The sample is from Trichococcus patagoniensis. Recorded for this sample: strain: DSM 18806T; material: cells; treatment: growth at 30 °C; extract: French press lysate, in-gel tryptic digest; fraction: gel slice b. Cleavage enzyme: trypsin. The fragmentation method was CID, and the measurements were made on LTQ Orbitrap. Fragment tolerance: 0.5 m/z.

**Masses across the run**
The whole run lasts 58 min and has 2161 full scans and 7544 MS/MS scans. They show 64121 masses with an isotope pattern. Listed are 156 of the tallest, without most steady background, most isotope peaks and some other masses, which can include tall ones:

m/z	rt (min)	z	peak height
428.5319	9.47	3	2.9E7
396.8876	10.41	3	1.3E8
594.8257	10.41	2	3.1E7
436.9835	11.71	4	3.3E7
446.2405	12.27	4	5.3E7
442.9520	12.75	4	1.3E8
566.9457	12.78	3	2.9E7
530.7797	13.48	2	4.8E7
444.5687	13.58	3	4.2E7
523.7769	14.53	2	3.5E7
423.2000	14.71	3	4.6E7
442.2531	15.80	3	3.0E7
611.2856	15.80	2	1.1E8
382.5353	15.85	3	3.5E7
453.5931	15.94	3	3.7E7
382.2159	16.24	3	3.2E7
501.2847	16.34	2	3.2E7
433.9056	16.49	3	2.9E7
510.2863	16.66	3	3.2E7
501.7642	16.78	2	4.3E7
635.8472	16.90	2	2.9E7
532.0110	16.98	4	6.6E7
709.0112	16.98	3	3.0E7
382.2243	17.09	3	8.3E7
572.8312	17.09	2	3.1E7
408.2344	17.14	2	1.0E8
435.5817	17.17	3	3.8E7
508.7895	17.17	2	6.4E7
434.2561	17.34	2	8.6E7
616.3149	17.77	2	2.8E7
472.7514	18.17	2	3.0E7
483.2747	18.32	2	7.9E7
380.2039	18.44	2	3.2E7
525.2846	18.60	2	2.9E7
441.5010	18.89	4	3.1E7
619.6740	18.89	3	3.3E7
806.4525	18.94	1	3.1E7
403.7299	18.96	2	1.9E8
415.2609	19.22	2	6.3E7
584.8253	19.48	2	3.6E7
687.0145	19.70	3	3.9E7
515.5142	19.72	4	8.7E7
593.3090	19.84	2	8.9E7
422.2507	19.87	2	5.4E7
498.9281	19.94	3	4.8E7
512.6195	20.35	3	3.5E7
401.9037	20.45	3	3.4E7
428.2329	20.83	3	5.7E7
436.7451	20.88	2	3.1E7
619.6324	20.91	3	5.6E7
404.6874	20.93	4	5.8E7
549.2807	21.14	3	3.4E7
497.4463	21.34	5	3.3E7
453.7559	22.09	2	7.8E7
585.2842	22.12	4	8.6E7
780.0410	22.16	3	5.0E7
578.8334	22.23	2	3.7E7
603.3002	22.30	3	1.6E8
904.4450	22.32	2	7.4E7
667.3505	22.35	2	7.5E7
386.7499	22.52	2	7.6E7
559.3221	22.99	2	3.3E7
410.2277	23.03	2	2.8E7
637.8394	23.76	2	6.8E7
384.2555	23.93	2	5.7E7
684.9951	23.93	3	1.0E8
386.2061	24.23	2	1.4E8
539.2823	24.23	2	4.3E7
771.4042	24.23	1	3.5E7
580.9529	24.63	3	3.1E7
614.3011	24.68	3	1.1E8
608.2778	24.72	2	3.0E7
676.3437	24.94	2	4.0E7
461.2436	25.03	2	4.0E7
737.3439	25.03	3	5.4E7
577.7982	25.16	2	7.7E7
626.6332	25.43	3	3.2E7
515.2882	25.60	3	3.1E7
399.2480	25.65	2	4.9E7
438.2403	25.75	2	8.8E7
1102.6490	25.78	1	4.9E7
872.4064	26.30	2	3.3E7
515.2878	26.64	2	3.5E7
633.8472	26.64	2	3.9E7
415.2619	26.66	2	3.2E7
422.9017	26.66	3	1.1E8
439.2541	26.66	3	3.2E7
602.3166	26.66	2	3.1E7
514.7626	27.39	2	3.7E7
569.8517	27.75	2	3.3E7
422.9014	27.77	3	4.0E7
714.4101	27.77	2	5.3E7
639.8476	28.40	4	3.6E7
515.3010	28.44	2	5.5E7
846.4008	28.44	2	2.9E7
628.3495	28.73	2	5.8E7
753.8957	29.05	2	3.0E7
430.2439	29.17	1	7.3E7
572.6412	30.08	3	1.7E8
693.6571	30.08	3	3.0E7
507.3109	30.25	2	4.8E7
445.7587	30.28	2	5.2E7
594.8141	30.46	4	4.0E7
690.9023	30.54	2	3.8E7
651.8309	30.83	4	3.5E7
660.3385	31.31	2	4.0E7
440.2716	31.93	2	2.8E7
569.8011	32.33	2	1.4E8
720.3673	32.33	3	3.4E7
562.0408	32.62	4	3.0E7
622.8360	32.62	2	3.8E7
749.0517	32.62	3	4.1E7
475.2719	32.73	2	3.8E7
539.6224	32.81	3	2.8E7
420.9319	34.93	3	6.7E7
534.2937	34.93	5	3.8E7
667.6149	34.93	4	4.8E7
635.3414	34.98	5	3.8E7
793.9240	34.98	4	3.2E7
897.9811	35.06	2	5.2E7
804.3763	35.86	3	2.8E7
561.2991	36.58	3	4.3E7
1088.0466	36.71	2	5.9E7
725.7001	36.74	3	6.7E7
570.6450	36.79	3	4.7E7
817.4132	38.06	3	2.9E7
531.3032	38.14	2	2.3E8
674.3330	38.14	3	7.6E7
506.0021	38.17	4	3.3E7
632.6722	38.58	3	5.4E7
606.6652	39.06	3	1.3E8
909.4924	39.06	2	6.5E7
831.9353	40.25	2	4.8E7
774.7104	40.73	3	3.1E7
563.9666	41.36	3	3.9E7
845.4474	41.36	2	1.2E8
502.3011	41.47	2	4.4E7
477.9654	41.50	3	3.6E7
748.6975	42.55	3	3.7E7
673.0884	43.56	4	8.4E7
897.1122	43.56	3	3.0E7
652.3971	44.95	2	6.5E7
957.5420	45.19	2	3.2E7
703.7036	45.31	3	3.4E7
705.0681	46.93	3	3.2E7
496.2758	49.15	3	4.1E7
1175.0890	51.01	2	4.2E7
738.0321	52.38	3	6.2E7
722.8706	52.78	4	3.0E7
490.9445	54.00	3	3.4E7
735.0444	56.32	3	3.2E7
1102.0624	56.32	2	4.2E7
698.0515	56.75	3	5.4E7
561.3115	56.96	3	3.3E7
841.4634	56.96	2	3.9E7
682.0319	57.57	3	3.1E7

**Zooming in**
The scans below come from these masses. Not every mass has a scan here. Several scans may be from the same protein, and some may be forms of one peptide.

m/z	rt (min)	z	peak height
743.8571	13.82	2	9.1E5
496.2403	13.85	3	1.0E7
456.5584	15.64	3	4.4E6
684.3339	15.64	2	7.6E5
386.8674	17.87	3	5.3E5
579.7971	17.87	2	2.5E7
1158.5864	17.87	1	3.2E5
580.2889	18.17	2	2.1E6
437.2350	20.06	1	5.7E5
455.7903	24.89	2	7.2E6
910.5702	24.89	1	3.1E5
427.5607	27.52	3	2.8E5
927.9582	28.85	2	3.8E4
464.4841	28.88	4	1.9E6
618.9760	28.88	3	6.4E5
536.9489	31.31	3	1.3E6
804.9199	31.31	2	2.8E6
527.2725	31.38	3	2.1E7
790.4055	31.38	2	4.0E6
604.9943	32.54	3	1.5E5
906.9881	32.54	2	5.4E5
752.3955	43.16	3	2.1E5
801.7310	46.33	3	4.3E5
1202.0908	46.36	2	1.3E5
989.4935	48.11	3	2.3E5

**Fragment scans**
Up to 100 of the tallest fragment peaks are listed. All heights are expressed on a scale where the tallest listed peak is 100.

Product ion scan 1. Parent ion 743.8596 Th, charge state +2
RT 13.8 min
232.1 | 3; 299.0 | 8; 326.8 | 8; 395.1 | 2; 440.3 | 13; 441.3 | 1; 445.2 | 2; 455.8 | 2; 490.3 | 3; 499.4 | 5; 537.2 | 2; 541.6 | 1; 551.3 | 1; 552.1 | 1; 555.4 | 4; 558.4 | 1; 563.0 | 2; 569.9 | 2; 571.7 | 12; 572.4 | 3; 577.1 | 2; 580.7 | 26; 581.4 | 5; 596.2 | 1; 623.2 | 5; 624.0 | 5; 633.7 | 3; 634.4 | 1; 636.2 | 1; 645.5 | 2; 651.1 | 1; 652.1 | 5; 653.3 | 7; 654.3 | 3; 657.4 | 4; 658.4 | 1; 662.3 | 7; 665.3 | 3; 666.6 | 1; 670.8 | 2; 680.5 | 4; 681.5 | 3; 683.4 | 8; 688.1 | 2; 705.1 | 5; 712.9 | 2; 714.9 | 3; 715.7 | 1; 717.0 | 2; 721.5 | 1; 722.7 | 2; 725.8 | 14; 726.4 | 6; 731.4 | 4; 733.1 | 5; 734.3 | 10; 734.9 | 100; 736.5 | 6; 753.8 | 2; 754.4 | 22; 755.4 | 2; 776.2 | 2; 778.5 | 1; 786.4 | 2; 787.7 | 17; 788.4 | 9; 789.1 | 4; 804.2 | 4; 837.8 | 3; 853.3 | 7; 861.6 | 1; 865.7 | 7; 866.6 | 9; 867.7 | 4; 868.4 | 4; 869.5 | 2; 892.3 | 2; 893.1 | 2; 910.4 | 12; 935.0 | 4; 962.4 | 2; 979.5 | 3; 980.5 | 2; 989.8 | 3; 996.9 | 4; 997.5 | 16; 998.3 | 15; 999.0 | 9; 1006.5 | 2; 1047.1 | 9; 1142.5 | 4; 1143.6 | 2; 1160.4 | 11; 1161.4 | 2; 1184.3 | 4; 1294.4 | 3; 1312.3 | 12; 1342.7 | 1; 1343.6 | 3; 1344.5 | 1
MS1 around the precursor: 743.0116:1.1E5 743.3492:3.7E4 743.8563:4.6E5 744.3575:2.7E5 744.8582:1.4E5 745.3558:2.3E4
Rank 1: YYYSGVAQDHKR
Posterior probability: 99%
Protein: Phosphoribosylamine--glycine ligase (purD, A0A2T5IIJ8)
Assignments:
- 734.9: prec-18^2
- 580.7: y10^2
- 754.4: y6
- 997.5: y9
- 440.3: y3
- 571.7: y10-18^2
- 910.4: y8
- 1312.3: b11
- 1160.4: y10
- 326.8: b2
- 299.0: a2
- 683.4: y5
- 662.3: y11^2
- 853.3: y7
- 733.1: b6
- 499.4: y9^2
- 555.4: y4
- 804.2: b7
- 1184.3: b10
- 1142.5: y10-18
- 979.5: y9-18
- 665.3: y5-18
- 1294.4: b11-18
- 755.4: y6+i
- 1161.4: y10+i
- 1143.6: y10-18+i
- 441.3: y3+i

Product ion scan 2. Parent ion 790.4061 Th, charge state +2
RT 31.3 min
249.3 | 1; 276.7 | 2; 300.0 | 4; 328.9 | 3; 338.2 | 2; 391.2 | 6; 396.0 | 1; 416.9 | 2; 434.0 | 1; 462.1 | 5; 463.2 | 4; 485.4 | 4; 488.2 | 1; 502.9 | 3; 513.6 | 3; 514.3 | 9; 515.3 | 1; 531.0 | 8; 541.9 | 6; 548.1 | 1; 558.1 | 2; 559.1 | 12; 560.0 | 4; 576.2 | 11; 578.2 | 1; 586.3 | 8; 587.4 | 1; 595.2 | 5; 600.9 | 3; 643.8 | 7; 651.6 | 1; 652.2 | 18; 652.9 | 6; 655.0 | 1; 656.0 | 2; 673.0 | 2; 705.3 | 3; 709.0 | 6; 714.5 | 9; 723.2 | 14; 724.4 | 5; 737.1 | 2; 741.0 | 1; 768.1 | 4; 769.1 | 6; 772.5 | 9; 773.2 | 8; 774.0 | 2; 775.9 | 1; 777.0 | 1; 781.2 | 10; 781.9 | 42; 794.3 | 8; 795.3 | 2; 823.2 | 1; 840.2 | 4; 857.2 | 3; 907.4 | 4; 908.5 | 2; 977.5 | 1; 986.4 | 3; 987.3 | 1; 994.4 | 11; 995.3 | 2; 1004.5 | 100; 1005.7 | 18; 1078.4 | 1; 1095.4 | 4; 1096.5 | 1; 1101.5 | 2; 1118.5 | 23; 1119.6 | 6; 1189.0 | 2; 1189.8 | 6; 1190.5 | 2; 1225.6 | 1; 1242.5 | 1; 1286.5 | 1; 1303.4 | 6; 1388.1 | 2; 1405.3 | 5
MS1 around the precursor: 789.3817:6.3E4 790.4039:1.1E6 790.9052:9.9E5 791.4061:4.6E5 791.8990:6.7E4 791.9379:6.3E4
Rank 1: YLNANPIAHTFYR
Posterior probability: 99%
Protein: Phosphoribosylamine--glycine ligase (purD, A0A2T5IIJ8)
Assignments:
- 1004.5: y8
- 1118.5: y9
- 652.2: y11^2
- 723.2: y5
- 559.1: b5-17
- 576.2: b5
- 994.4: b9
- 781.2: prec-18^2
- 586.3: y4
- 794.3: y6
- 1119.6: y9+i
- 1303.4: y11
- 709.0: y12^2
- 391.2: b3
- 462.1: b4
- 595.2: y10^2
- 724.4: y5+i
- 1095.4: b10
- 560.0: b5-17+i
- 907.4: y7
- 986.4: y8-18
- 502.9: y8^2
- 705.3: y5-18
- 795.3: y6+i
- 338.2: y2
- 908.5: y7+i
- 995.3: b9+i
- 987.3: y8-18+i
- 587.4: y4+i
- 1096.5: b10+i

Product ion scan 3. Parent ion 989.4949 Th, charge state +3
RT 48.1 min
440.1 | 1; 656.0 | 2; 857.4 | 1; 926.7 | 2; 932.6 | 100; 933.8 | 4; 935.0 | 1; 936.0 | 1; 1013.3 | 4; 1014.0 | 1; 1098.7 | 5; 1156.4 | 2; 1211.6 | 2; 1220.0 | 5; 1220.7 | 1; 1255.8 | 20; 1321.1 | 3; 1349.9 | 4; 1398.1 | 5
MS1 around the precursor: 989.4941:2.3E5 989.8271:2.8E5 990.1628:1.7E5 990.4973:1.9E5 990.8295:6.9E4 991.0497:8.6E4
Rank 1: GNPGMAQDGITLVDIAENDHQGLVQFVK
Posterior probability: 90%
Protein: Phosphoribosylamine--glycine ligase (purD, A0A2T5IIJ8)
Assignments:
- 932.6: y26^3
- 1255.8: y23^2
- 1220.0: y22^2
- 1398.1: y26^2
- 1098.7: y20^2
- 1013.3: y18^2
- 1349.9: y25^2
- 1321.1: y24^2
- 1156.4: y21^2

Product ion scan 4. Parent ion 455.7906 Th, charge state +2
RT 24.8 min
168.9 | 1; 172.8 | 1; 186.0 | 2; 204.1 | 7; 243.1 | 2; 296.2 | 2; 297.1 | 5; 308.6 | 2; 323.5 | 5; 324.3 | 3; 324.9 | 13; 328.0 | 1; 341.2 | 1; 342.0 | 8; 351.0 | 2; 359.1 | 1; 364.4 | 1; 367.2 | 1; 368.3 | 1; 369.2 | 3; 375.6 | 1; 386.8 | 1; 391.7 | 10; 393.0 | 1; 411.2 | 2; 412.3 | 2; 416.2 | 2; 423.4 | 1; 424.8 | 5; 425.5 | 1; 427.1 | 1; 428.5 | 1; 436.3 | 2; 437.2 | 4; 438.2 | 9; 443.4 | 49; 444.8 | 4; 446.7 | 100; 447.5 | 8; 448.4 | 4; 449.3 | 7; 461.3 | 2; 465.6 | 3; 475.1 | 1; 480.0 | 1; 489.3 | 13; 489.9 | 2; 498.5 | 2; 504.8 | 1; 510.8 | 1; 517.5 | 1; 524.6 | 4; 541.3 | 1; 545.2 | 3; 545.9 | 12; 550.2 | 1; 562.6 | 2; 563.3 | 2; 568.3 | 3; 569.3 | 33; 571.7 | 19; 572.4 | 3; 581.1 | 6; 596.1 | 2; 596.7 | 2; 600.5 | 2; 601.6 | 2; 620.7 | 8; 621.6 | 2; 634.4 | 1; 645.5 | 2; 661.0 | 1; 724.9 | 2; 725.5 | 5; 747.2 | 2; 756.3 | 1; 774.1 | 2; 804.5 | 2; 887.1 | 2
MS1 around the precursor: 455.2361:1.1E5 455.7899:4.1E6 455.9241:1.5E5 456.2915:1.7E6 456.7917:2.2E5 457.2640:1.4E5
Rank 1: ANGVPIVIK
Posterior probability: 85%
Protein: Phosphoribosylamine--glycine ligase (purD, A0A2T5IIJ8)
Assignments:
- 446.7: prec-18^2
- 569.3: y5
- 324.9: b4-17
- 725.5: y7

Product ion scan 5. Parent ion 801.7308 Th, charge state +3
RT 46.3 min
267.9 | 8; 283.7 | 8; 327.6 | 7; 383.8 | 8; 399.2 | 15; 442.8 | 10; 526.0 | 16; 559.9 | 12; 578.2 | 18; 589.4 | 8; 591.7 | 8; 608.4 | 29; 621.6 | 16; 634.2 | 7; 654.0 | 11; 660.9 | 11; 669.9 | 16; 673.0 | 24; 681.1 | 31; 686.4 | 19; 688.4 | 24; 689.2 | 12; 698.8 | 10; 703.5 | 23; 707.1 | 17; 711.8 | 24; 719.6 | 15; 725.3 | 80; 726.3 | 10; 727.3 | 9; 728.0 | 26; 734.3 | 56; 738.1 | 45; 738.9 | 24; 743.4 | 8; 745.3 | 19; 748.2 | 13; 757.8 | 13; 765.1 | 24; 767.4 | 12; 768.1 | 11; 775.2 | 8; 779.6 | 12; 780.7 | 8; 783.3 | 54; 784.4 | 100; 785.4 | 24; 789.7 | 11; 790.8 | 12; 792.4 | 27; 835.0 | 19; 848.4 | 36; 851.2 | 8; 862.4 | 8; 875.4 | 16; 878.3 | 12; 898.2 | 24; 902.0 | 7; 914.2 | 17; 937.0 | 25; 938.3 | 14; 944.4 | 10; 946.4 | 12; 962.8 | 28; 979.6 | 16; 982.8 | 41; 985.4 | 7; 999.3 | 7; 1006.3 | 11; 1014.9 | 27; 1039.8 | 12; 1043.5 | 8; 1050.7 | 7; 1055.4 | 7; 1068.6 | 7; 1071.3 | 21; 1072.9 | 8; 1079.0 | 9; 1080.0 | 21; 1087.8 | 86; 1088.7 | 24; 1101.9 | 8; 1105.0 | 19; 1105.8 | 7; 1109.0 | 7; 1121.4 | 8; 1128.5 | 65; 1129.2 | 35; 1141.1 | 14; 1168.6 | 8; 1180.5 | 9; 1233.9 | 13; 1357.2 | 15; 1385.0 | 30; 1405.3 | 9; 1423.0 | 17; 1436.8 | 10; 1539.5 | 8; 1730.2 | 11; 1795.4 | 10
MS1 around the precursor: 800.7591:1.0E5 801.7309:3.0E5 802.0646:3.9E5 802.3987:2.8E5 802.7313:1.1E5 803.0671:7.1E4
Rank 1: DIPLPDLDTENAEC[Carbamidomethyl]IVYAAGVK
Posterior probability: 90%
Protein: Phosphoribosylamine--glycine ligase (purD, A0A2T5IIJ8)
Assignments:
- 1087.8: y20^2
- 783.3: b14-18^2
- 982.8: y18^2
- 1129.2: b21^2
- 608.4: y6
- 792.4: b14^2
- 703.5: b13-18^2 or y13-18^2
- 1039.8: y19^2
- 1180.5: y11

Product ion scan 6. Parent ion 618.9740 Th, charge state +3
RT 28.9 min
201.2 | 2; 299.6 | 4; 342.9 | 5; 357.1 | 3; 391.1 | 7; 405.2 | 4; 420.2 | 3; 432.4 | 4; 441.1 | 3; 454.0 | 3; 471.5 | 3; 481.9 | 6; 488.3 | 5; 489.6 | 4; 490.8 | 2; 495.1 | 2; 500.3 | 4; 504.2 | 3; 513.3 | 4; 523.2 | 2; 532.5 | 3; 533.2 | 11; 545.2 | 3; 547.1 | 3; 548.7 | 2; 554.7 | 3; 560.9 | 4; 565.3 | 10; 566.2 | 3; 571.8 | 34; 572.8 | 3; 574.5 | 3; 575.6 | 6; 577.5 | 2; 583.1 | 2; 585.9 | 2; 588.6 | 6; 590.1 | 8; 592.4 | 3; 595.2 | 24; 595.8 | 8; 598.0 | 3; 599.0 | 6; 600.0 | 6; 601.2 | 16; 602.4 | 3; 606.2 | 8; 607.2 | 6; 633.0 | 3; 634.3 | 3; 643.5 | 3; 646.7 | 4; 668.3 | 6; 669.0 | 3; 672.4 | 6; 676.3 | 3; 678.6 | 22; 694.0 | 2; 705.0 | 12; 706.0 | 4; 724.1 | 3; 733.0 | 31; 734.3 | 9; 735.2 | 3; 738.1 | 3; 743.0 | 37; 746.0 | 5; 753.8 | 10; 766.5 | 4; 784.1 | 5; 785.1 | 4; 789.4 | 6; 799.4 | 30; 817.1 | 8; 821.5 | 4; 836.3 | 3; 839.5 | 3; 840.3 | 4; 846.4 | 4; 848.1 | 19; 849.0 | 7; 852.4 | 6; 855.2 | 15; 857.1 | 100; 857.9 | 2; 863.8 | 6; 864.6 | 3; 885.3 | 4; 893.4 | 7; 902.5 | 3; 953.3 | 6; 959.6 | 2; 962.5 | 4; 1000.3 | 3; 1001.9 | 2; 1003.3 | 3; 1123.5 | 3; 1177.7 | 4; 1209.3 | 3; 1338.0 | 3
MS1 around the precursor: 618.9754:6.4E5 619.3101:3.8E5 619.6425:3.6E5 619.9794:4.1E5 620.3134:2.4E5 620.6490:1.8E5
Rank 1: AADLEC[Carbamidomethyl]SKQFAKDLMK
Posterior probability: 99%
Protein: Phosphoribosylamine--glycine ligase (purD, A0A2T5IIJ8)
Assignments:
- 857.1: y14^2
- 743.0: y12^2
- 571.8: y14^3
- 733.0: b13^2
- 799.4: y13^2
- 678.6: y11^2
- 848.1: y14-18^2
- 855.2: b15^2
- 533.2: y13^3
- 734.3: y12-17^2 or y12-18^2
- 852.4: y7
- 488.3: y4-18
- 500.3: b5
- 634.3: y5

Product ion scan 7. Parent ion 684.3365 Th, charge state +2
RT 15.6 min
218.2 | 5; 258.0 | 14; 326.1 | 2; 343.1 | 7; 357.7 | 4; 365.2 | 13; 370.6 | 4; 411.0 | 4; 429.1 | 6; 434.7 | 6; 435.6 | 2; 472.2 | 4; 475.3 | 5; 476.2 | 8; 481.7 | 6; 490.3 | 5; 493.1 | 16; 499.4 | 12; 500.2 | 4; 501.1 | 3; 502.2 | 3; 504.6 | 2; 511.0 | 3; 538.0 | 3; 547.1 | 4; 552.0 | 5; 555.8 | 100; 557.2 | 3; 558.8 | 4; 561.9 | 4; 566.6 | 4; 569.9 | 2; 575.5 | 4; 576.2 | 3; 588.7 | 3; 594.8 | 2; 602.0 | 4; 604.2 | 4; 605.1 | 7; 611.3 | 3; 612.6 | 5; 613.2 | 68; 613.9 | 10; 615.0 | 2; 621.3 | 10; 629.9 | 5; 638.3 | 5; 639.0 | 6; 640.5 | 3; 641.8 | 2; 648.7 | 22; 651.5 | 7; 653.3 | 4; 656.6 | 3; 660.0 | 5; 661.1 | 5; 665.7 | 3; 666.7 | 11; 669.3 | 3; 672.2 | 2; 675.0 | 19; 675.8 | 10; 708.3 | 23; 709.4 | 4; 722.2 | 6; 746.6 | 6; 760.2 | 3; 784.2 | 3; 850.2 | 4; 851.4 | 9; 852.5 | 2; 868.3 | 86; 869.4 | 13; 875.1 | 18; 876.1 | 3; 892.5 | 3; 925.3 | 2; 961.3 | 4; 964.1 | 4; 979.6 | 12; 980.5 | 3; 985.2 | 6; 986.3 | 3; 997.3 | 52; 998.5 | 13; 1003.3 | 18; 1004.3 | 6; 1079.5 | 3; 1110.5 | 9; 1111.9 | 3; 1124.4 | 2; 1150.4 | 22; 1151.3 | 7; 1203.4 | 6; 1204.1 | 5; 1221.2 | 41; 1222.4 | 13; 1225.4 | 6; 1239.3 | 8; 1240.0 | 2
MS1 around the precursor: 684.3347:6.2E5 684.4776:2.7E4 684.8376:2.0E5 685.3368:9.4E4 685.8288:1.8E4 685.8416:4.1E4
Relative to scan 6, the neutral mass is about 487.24 Da lighter. Shifted by that mass, divided by the ion's charge: that scan's y7 to 365.2 (y3 here), y12^2 to 499.4 (y8^2 here), y13^2 to 555.8 (y9^2 here), y14^2 to 613.2 (y10^2 here).
Rank 1: AADLEC[Carbamidomethyl]SKQFAK
Posterior probability: 99%
Protein: Phosphoribosylamine--glycine ligase (purD, A0A2T5IIJ8)
Assignments:
- 555.8: y9^2
- 868.3: y7
- 613.2: y10^2
- 997.3: y8
- 1221.2: b11
- 708.3: y6
- 648.7: y11^2
- 1150.4: b10
- 675.0: prec-18^2
- 875.1: b8
- 1003.3: b9
- 493.1: y4
- 258.0: b3
- 365.2: y3
- 1222.4: b11+i
- 869.4: y7+i
- 499.4: y8^2
- 621.3: y5
- 1110.5: y9
- 851.4: y7-17
- 1151.3: b10+i
- 343.1: a4
- 1225.4: y10
- 985.2: b9-18
- 1004.3: b9+i
- 1203.4: b11-18
- 660.0: b6
- 218.2: y2
- 709.4: y6+i
- 876.1: b8+i
- 852.5: y7-17+i

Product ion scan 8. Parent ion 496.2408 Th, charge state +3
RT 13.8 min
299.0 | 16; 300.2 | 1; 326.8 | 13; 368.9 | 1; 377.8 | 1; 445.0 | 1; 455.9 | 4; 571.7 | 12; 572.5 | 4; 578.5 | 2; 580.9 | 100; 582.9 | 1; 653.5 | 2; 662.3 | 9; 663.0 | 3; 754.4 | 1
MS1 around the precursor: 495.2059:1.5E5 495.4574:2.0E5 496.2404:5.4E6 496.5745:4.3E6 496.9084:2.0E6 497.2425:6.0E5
The same neutral mass as scan 1, in a different charge state and at about the same time. Recurring here: scan 1's y6, y10^2 and y11^2.
Rank 1: YYYSGVAQDHKR
Posterior probability: 90%
Protein: Phosphoribosylamine--glycine ligase (purD, A0A2T5IIJ8)
Assignments:
- 580.9: y10^2
- 299.0: a2
- 571.7: y10-18^2
- 662.3: y11^2
- 455.9: y8^2
- 754.4: y6

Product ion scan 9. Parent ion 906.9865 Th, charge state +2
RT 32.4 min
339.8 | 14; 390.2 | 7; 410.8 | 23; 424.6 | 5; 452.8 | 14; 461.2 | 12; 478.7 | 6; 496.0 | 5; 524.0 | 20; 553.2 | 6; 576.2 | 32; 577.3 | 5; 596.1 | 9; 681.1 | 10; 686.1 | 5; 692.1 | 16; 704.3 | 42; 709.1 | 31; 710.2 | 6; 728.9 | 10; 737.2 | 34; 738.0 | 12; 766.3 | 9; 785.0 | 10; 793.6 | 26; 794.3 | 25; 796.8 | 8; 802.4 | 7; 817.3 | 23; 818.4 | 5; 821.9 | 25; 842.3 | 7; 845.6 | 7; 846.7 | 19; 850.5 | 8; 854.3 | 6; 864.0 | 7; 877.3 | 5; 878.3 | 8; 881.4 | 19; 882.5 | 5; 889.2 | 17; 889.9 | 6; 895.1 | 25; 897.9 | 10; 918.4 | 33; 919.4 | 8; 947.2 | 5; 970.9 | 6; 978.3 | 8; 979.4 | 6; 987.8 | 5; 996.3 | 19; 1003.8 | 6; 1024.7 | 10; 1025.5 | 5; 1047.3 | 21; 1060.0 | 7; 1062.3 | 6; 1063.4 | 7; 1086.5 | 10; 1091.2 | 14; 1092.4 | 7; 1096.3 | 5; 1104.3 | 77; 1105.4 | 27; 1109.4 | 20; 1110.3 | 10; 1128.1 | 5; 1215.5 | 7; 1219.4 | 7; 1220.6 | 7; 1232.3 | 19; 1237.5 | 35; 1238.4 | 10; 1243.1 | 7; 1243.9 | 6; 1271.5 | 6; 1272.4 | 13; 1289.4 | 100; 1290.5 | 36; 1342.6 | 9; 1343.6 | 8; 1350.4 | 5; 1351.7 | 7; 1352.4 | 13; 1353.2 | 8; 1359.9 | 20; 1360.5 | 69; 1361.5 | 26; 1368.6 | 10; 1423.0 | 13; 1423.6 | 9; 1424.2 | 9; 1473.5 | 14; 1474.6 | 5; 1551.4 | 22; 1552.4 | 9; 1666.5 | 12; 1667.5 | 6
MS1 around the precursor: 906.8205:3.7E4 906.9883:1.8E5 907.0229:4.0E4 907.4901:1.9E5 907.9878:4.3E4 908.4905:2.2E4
Rank 1: ILLIAGQGETLQDAQDK
Posterior probability: 99%
Protein: Phosphoribosylamine--glycine ligase (purD, A0A2T5IIJ8)
Assignments:
- 1289.4: y12
- 1104.3: y10
- 1360.5: y13
- 704.3: y6
- 1290.5: y12+i
- 1237.5: b12
- 737.2: y14^2
- 918.4: y8
- 576.2: y5
- 709.1: b7
- 1105.4: y10+i
- 793.6: y15^2
- 1361.5: y13+i
- 817.3: y7
- 1047.3: y9
- 524.0: b5 or y9^2
- 1109.4: b11
- 1232.3: y11
- 996.3: b10
- 692.1: b7-17
- 339.8: b3
- 1473.5: y14
- 1352.4: b13
- 1272.4: y12-17
- 1666.5: b16
- 461.2: y4
- 1238.4: b12+i
- 897.9: prec-18^2
- 1110.3: b11+i
- 766.3: b8
- 1423.6: b14
- 878.3: b9-17
- 978.3: b10-18
- 1353.2: b13+i
- 850.5: y16^2
- 919.4: y8+i
- 1215.5: y11-17
- 1092.4: b11-17
- 390.2: y3
- 710.2: b7+i
- 553.2: a6
- 1271.5: y12-18
- 1667.5: b16+i
- 686.1: y6-18
- 877.3: b9-18
- 1474.6: y14+i
- 577.3: y5+i
- 818.4: y7+i

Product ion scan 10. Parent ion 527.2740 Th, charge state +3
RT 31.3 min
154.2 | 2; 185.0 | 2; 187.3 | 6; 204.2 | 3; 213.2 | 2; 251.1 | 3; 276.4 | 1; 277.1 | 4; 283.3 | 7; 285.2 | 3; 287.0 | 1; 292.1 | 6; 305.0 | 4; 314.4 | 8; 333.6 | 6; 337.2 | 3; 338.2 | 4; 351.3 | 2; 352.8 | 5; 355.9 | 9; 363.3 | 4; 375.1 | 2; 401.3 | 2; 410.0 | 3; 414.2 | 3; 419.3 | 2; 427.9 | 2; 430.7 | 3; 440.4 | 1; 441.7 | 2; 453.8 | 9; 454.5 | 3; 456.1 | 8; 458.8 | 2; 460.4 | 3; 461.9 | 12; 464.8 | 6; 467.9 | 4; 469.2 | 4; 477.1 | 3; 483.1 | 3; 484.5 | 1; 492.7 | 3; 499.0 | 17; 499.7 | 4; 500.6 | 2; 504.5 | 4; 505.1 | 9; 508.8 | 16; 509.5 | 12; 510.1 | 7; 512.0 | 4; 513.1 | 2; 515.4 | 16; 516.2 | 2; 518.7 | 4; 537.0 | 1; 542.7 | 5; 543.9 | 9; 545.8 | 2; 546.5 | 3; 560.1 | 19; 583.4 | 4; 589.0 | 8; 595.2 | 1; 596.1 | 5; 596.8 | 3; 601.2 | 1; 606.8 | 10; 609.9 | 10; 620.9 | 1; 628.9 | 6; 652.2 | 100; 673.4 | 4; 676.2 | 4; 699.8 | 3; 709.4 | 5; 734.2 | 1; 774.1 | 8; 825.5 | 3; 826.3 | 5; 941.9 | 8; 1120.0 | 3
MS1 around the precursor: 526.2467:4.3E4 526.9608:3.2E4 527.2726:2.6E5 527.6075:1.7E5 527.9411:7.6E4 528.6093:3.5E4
Rank 1: YLNANPIAHTFYR
Posterior probability: 80%
Protein: Phosphoribosylamine--glycine ligase (purD, A0A2T5IIJ8), if the peptide is right
Assignments:
- 652.2: y11^2
- 560.1: y9^2
- 277.1: b2
- 338.2: y2
- 673.4: b6
- 454.5: y7^2
- 337.2: b6^2

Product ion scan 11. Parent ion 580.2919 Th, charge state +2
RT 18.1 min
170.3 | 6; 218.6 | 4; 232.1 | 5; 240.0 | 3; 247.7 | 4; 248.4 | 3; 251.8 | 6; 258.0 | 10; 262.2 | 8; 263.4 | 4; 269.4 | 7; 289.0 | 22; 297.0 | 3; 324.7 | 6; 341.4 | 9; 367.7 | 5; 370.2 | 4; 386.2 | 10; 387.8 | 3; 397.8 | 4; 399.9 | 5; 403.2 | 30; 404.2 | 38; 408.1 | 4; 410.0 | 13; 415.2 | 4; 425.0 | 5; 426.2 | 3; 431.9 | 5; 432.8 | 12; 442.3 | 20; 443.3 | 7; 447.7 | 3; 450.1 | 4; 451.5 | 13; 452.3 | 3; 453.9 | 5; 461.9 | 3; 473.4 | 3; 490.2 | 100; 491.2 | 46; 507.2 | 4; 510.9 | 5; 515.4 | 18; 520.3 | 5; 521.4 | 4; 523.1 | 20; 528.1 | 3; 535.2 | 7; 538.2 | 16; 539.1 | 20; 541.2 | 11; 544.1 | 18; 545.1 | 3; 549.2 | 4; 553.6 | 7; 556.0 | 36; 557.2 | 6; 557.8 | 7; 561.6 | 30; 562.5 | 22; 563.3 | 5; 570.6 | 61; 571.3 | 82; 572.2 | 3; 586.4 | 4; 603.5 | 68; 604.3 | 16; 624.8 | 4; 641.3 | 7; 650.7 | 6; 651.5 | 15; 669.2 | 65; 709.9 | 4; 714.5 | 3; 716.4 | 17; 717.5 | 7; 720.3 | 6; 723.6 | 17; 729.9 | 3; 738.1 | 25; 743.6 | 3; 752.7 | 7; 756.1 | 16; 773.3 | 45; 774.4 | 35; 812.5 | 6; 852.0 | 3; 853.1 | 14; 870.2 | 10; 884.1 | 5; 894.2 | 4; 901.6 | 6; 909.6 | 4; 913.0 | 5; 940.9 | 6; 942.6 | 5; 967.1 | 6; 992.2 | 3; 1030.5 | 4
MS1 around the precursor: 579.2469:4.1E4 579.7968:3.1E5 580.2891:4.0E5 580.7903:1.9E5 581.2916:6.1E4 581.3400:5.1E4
Rank 1: AGEQGLLSNGGR picked at isotope +1
Posterior probability: 85%
Protein: Phosphoribosylamine--glycine ligase (purD, A0A2T5IIJ8)
Assignments:
- 490.2: y5
- 603.5: y6
- 669.2: b7
- 570.6: prec-18^2
- 773.3: y8
- 556.0: b6
- 403.2: y4
- 738.1: b8-18
- 289.0: y3
- 539.1: b6-17
- 442.3: y9-18^2
- 544.1: y11^2
- 716.4: y7
- 538.2: b6-18
- 451.5: y9^2
- 870.2: b9
- 386.2: b4
- 258.0: b3
- 717.5: y7+i
- 557.2: b6+i
- 425.0: b5-18
- 232.1: y2
- 1030.5: y10
- 240.0: b3-18

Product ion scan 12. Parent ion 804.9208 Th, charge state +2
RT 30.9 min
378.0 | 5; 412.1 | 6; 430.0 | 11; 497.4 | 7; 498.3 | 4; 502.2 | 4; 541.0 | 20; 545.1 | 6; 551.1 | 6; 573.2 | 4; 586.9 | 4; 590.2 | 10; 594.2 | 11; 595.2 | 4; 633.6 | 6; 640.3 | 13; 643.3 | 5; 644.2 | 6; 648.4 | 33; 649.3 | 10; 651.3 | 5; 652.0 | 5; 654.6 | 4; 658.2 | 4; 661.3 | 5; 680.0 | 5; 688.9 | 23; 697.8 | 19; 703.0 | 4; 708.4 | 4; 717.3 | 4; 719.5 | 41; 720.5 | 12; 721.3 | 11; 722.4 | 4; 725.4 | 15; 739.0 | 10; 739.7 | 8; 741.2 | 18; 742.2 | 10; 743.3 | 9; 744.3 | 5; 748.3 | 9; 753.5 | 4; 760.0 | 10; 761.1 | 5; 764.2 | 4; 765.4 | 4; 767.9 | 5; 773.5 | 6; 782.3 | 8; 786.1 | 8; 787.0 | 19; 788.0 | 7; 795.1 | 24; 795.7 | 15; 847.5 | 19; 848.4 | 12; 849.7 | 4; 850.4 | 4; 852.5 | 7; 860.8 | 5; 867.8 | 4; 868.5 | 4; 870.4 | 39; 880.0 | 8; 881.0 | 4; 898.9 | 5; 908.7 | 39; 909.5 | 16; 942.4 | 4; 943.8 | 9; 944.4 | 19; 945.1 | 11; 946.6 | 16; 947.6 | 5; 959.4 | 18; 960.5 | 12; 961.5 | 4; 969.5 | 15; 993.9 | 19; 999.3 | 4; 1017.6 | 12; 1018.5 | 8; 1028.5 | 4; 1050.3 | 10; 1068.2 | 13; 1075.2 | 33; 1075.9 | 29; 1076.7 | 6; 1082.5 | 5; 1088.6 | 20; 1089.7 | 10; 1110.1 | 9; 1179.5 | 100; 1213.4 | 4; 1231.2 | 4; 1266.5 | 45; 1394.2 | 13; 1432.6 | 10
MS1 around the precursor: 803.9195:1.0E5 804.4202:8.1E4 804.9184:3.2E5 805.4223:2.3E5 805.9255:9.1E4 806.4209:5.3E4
Rank 1: LTQSPLVETVYC[Carbamidomethyl]AK
Posterior probability: 99%
Protein: Phosphoribosylamine--glycine ligase (purD, A0A2T5IIJ8)
Assignments:
- 1179.5: y10
- 1266.5: y11
- 870.4: y7
- 541.0: y4
- 697.8: y12^2
- 741.2: y6
- 795.7: prec-18^2
- 969.5: b9 or y8
- 640.3: y5 or b6
- 430.0: b4
- 590.2: y10^2
- 742.2: y6+i
- 748.3: y13^2
- 412.1: b4-18
- 1082.5: y9
- 378.0: y3
- 868.5: b8
- 850.4: b8-18

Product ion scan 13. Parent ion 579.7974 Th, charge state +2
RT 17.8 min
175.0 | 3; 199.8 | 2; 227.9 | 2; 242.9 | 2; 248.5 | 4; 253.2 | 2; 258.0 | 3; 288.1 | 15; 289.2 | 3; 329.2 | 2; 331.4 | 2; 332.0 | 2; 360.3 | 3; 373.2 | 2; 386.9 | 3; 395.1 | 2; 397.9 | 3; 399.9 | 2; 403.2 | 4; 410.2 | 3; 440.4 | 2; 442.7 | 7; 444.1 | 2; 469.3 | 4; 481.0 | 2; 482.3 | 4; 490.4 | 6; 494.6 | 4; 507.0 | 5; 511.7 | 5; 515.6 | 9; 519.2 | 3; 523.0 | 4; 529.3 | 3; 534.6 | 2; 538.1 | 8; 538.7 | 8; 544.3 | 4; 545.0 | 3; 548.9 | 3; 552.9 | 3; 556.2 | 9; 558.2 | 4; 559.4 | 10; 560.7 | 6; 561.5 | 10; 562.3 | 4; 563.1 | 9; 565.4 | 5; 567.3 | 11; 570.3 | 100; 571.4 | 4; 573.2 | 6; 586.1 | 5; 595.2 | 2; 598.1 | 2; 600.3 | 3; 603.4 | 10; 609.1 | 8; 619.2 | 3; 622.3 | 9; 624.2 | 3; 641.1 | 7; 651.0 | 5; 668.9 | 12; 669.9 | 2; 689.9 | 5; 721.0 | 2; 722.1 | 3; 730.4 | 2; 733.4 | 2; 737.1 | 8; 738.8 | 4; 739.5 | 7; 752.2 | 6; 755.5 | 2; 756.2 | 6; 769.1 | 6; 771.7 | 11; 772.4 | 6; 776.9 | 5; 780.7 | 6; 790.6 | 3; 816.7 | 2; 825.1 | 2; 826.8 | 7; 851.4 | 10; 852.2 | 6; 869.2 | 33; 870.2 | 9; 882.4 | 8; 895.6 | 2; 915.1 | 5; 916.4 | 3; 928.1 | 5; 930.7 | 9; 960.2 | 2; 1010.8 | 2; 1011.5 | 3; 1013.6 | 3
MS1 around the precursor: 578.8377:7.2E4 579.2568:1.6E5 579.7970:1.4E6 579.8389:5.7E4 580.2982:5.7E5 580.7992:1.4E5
Rank 1: AGEQGLLSNGGR
Posterior probability: 99%
Protein: Phosphoribosylamine--glycine ligase (purD, A0A2T5IIJ8)
Assignments:
- 668.9: b7
- 603.4: y6
- 515.6: y10^2
- 556.2: b6
- 538.1: b6-18
- 586.1: y6-17
- 175.0: y1
- 258.0: b3
- 669.9: b7+i

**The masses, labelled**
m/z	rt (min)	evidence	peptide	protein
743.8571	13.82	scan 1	YYYSGVAQDHKR	purD
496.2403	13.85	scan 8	YYYSGVAQDHKR	purD
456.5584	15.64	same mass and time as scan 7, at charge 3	AADLEC[Carbamidomethyl]SKQFAK	purD
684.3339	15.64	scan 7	AADLEC[Carbamidomethyl]SKQFAK	purD
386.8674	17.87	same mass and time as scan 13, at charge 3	AGEQGLLSNGGR	purD
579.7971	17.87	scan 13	AGEQGLLSNGGR	purD
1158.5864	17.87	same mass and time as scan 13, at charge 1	AGEQGLLSNGGR	purD
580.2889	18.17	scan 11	AGEQGLLSNGGR picked at isotope +1	purD
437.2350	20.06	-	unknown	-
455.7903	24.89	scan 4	ANGVPIVIK	purD
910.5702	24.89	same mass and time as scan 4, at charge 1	ANGVPIVIK	purD
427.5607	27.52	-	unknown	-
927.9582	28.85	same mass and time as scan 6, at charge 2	AADLEC[Carbamidomethyl]SKQFAKDLMK	purD
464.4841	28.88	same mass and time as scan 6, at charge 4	AADLEC[Carbamidomethyl]SKQFAKDLMK	purD
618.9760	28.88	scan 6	AADLEC[Carbamidomethyl]SKQFAKDLMK	purD
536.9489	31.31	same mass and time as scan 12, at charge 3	LTQSPLVETVYC[Carbamidomethyl]AK	purD
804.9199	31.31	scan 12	LTQSPLVETVYC[Carbamidomethyl]AK	purD
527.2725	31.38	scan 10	YLNANPIAHTFYR (uncertain)	purD, if the peptide is right
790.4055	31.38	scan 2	YLNANPIAHTFYR	purD
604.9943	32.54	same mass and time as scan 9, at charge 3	ILLIAGQGETLQDAQDK	purD
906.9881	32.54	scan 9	ILLIAGQGETLQDAQDK	purD
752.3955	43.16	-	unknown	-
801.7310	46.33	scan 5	DIPLPDLDTENAEC[Carbamidomethyl]IVYAAGVK	purD
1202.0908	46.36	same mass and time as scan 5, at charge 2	DIPLPDLDTENAEC[Carbamidomethyl]IVYAAGVK	purD
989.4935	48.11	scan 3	GNPGMAQDGITLVDIAENDHQGLVQFVK	purD

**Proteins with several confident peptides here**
- Scans 1, 2, 3, 4, 5, 6, 7, 8, 9, 11, 12 and 13: 10 peptides of Phosphoribosylamine--glycine ligase (purD, A0A2T5IIJ8). These scans cover residues 19-60, 97-112, 136-144, 205-216, 345-395 and 399-411 of its 424 residues. Scan 10 may belong here too.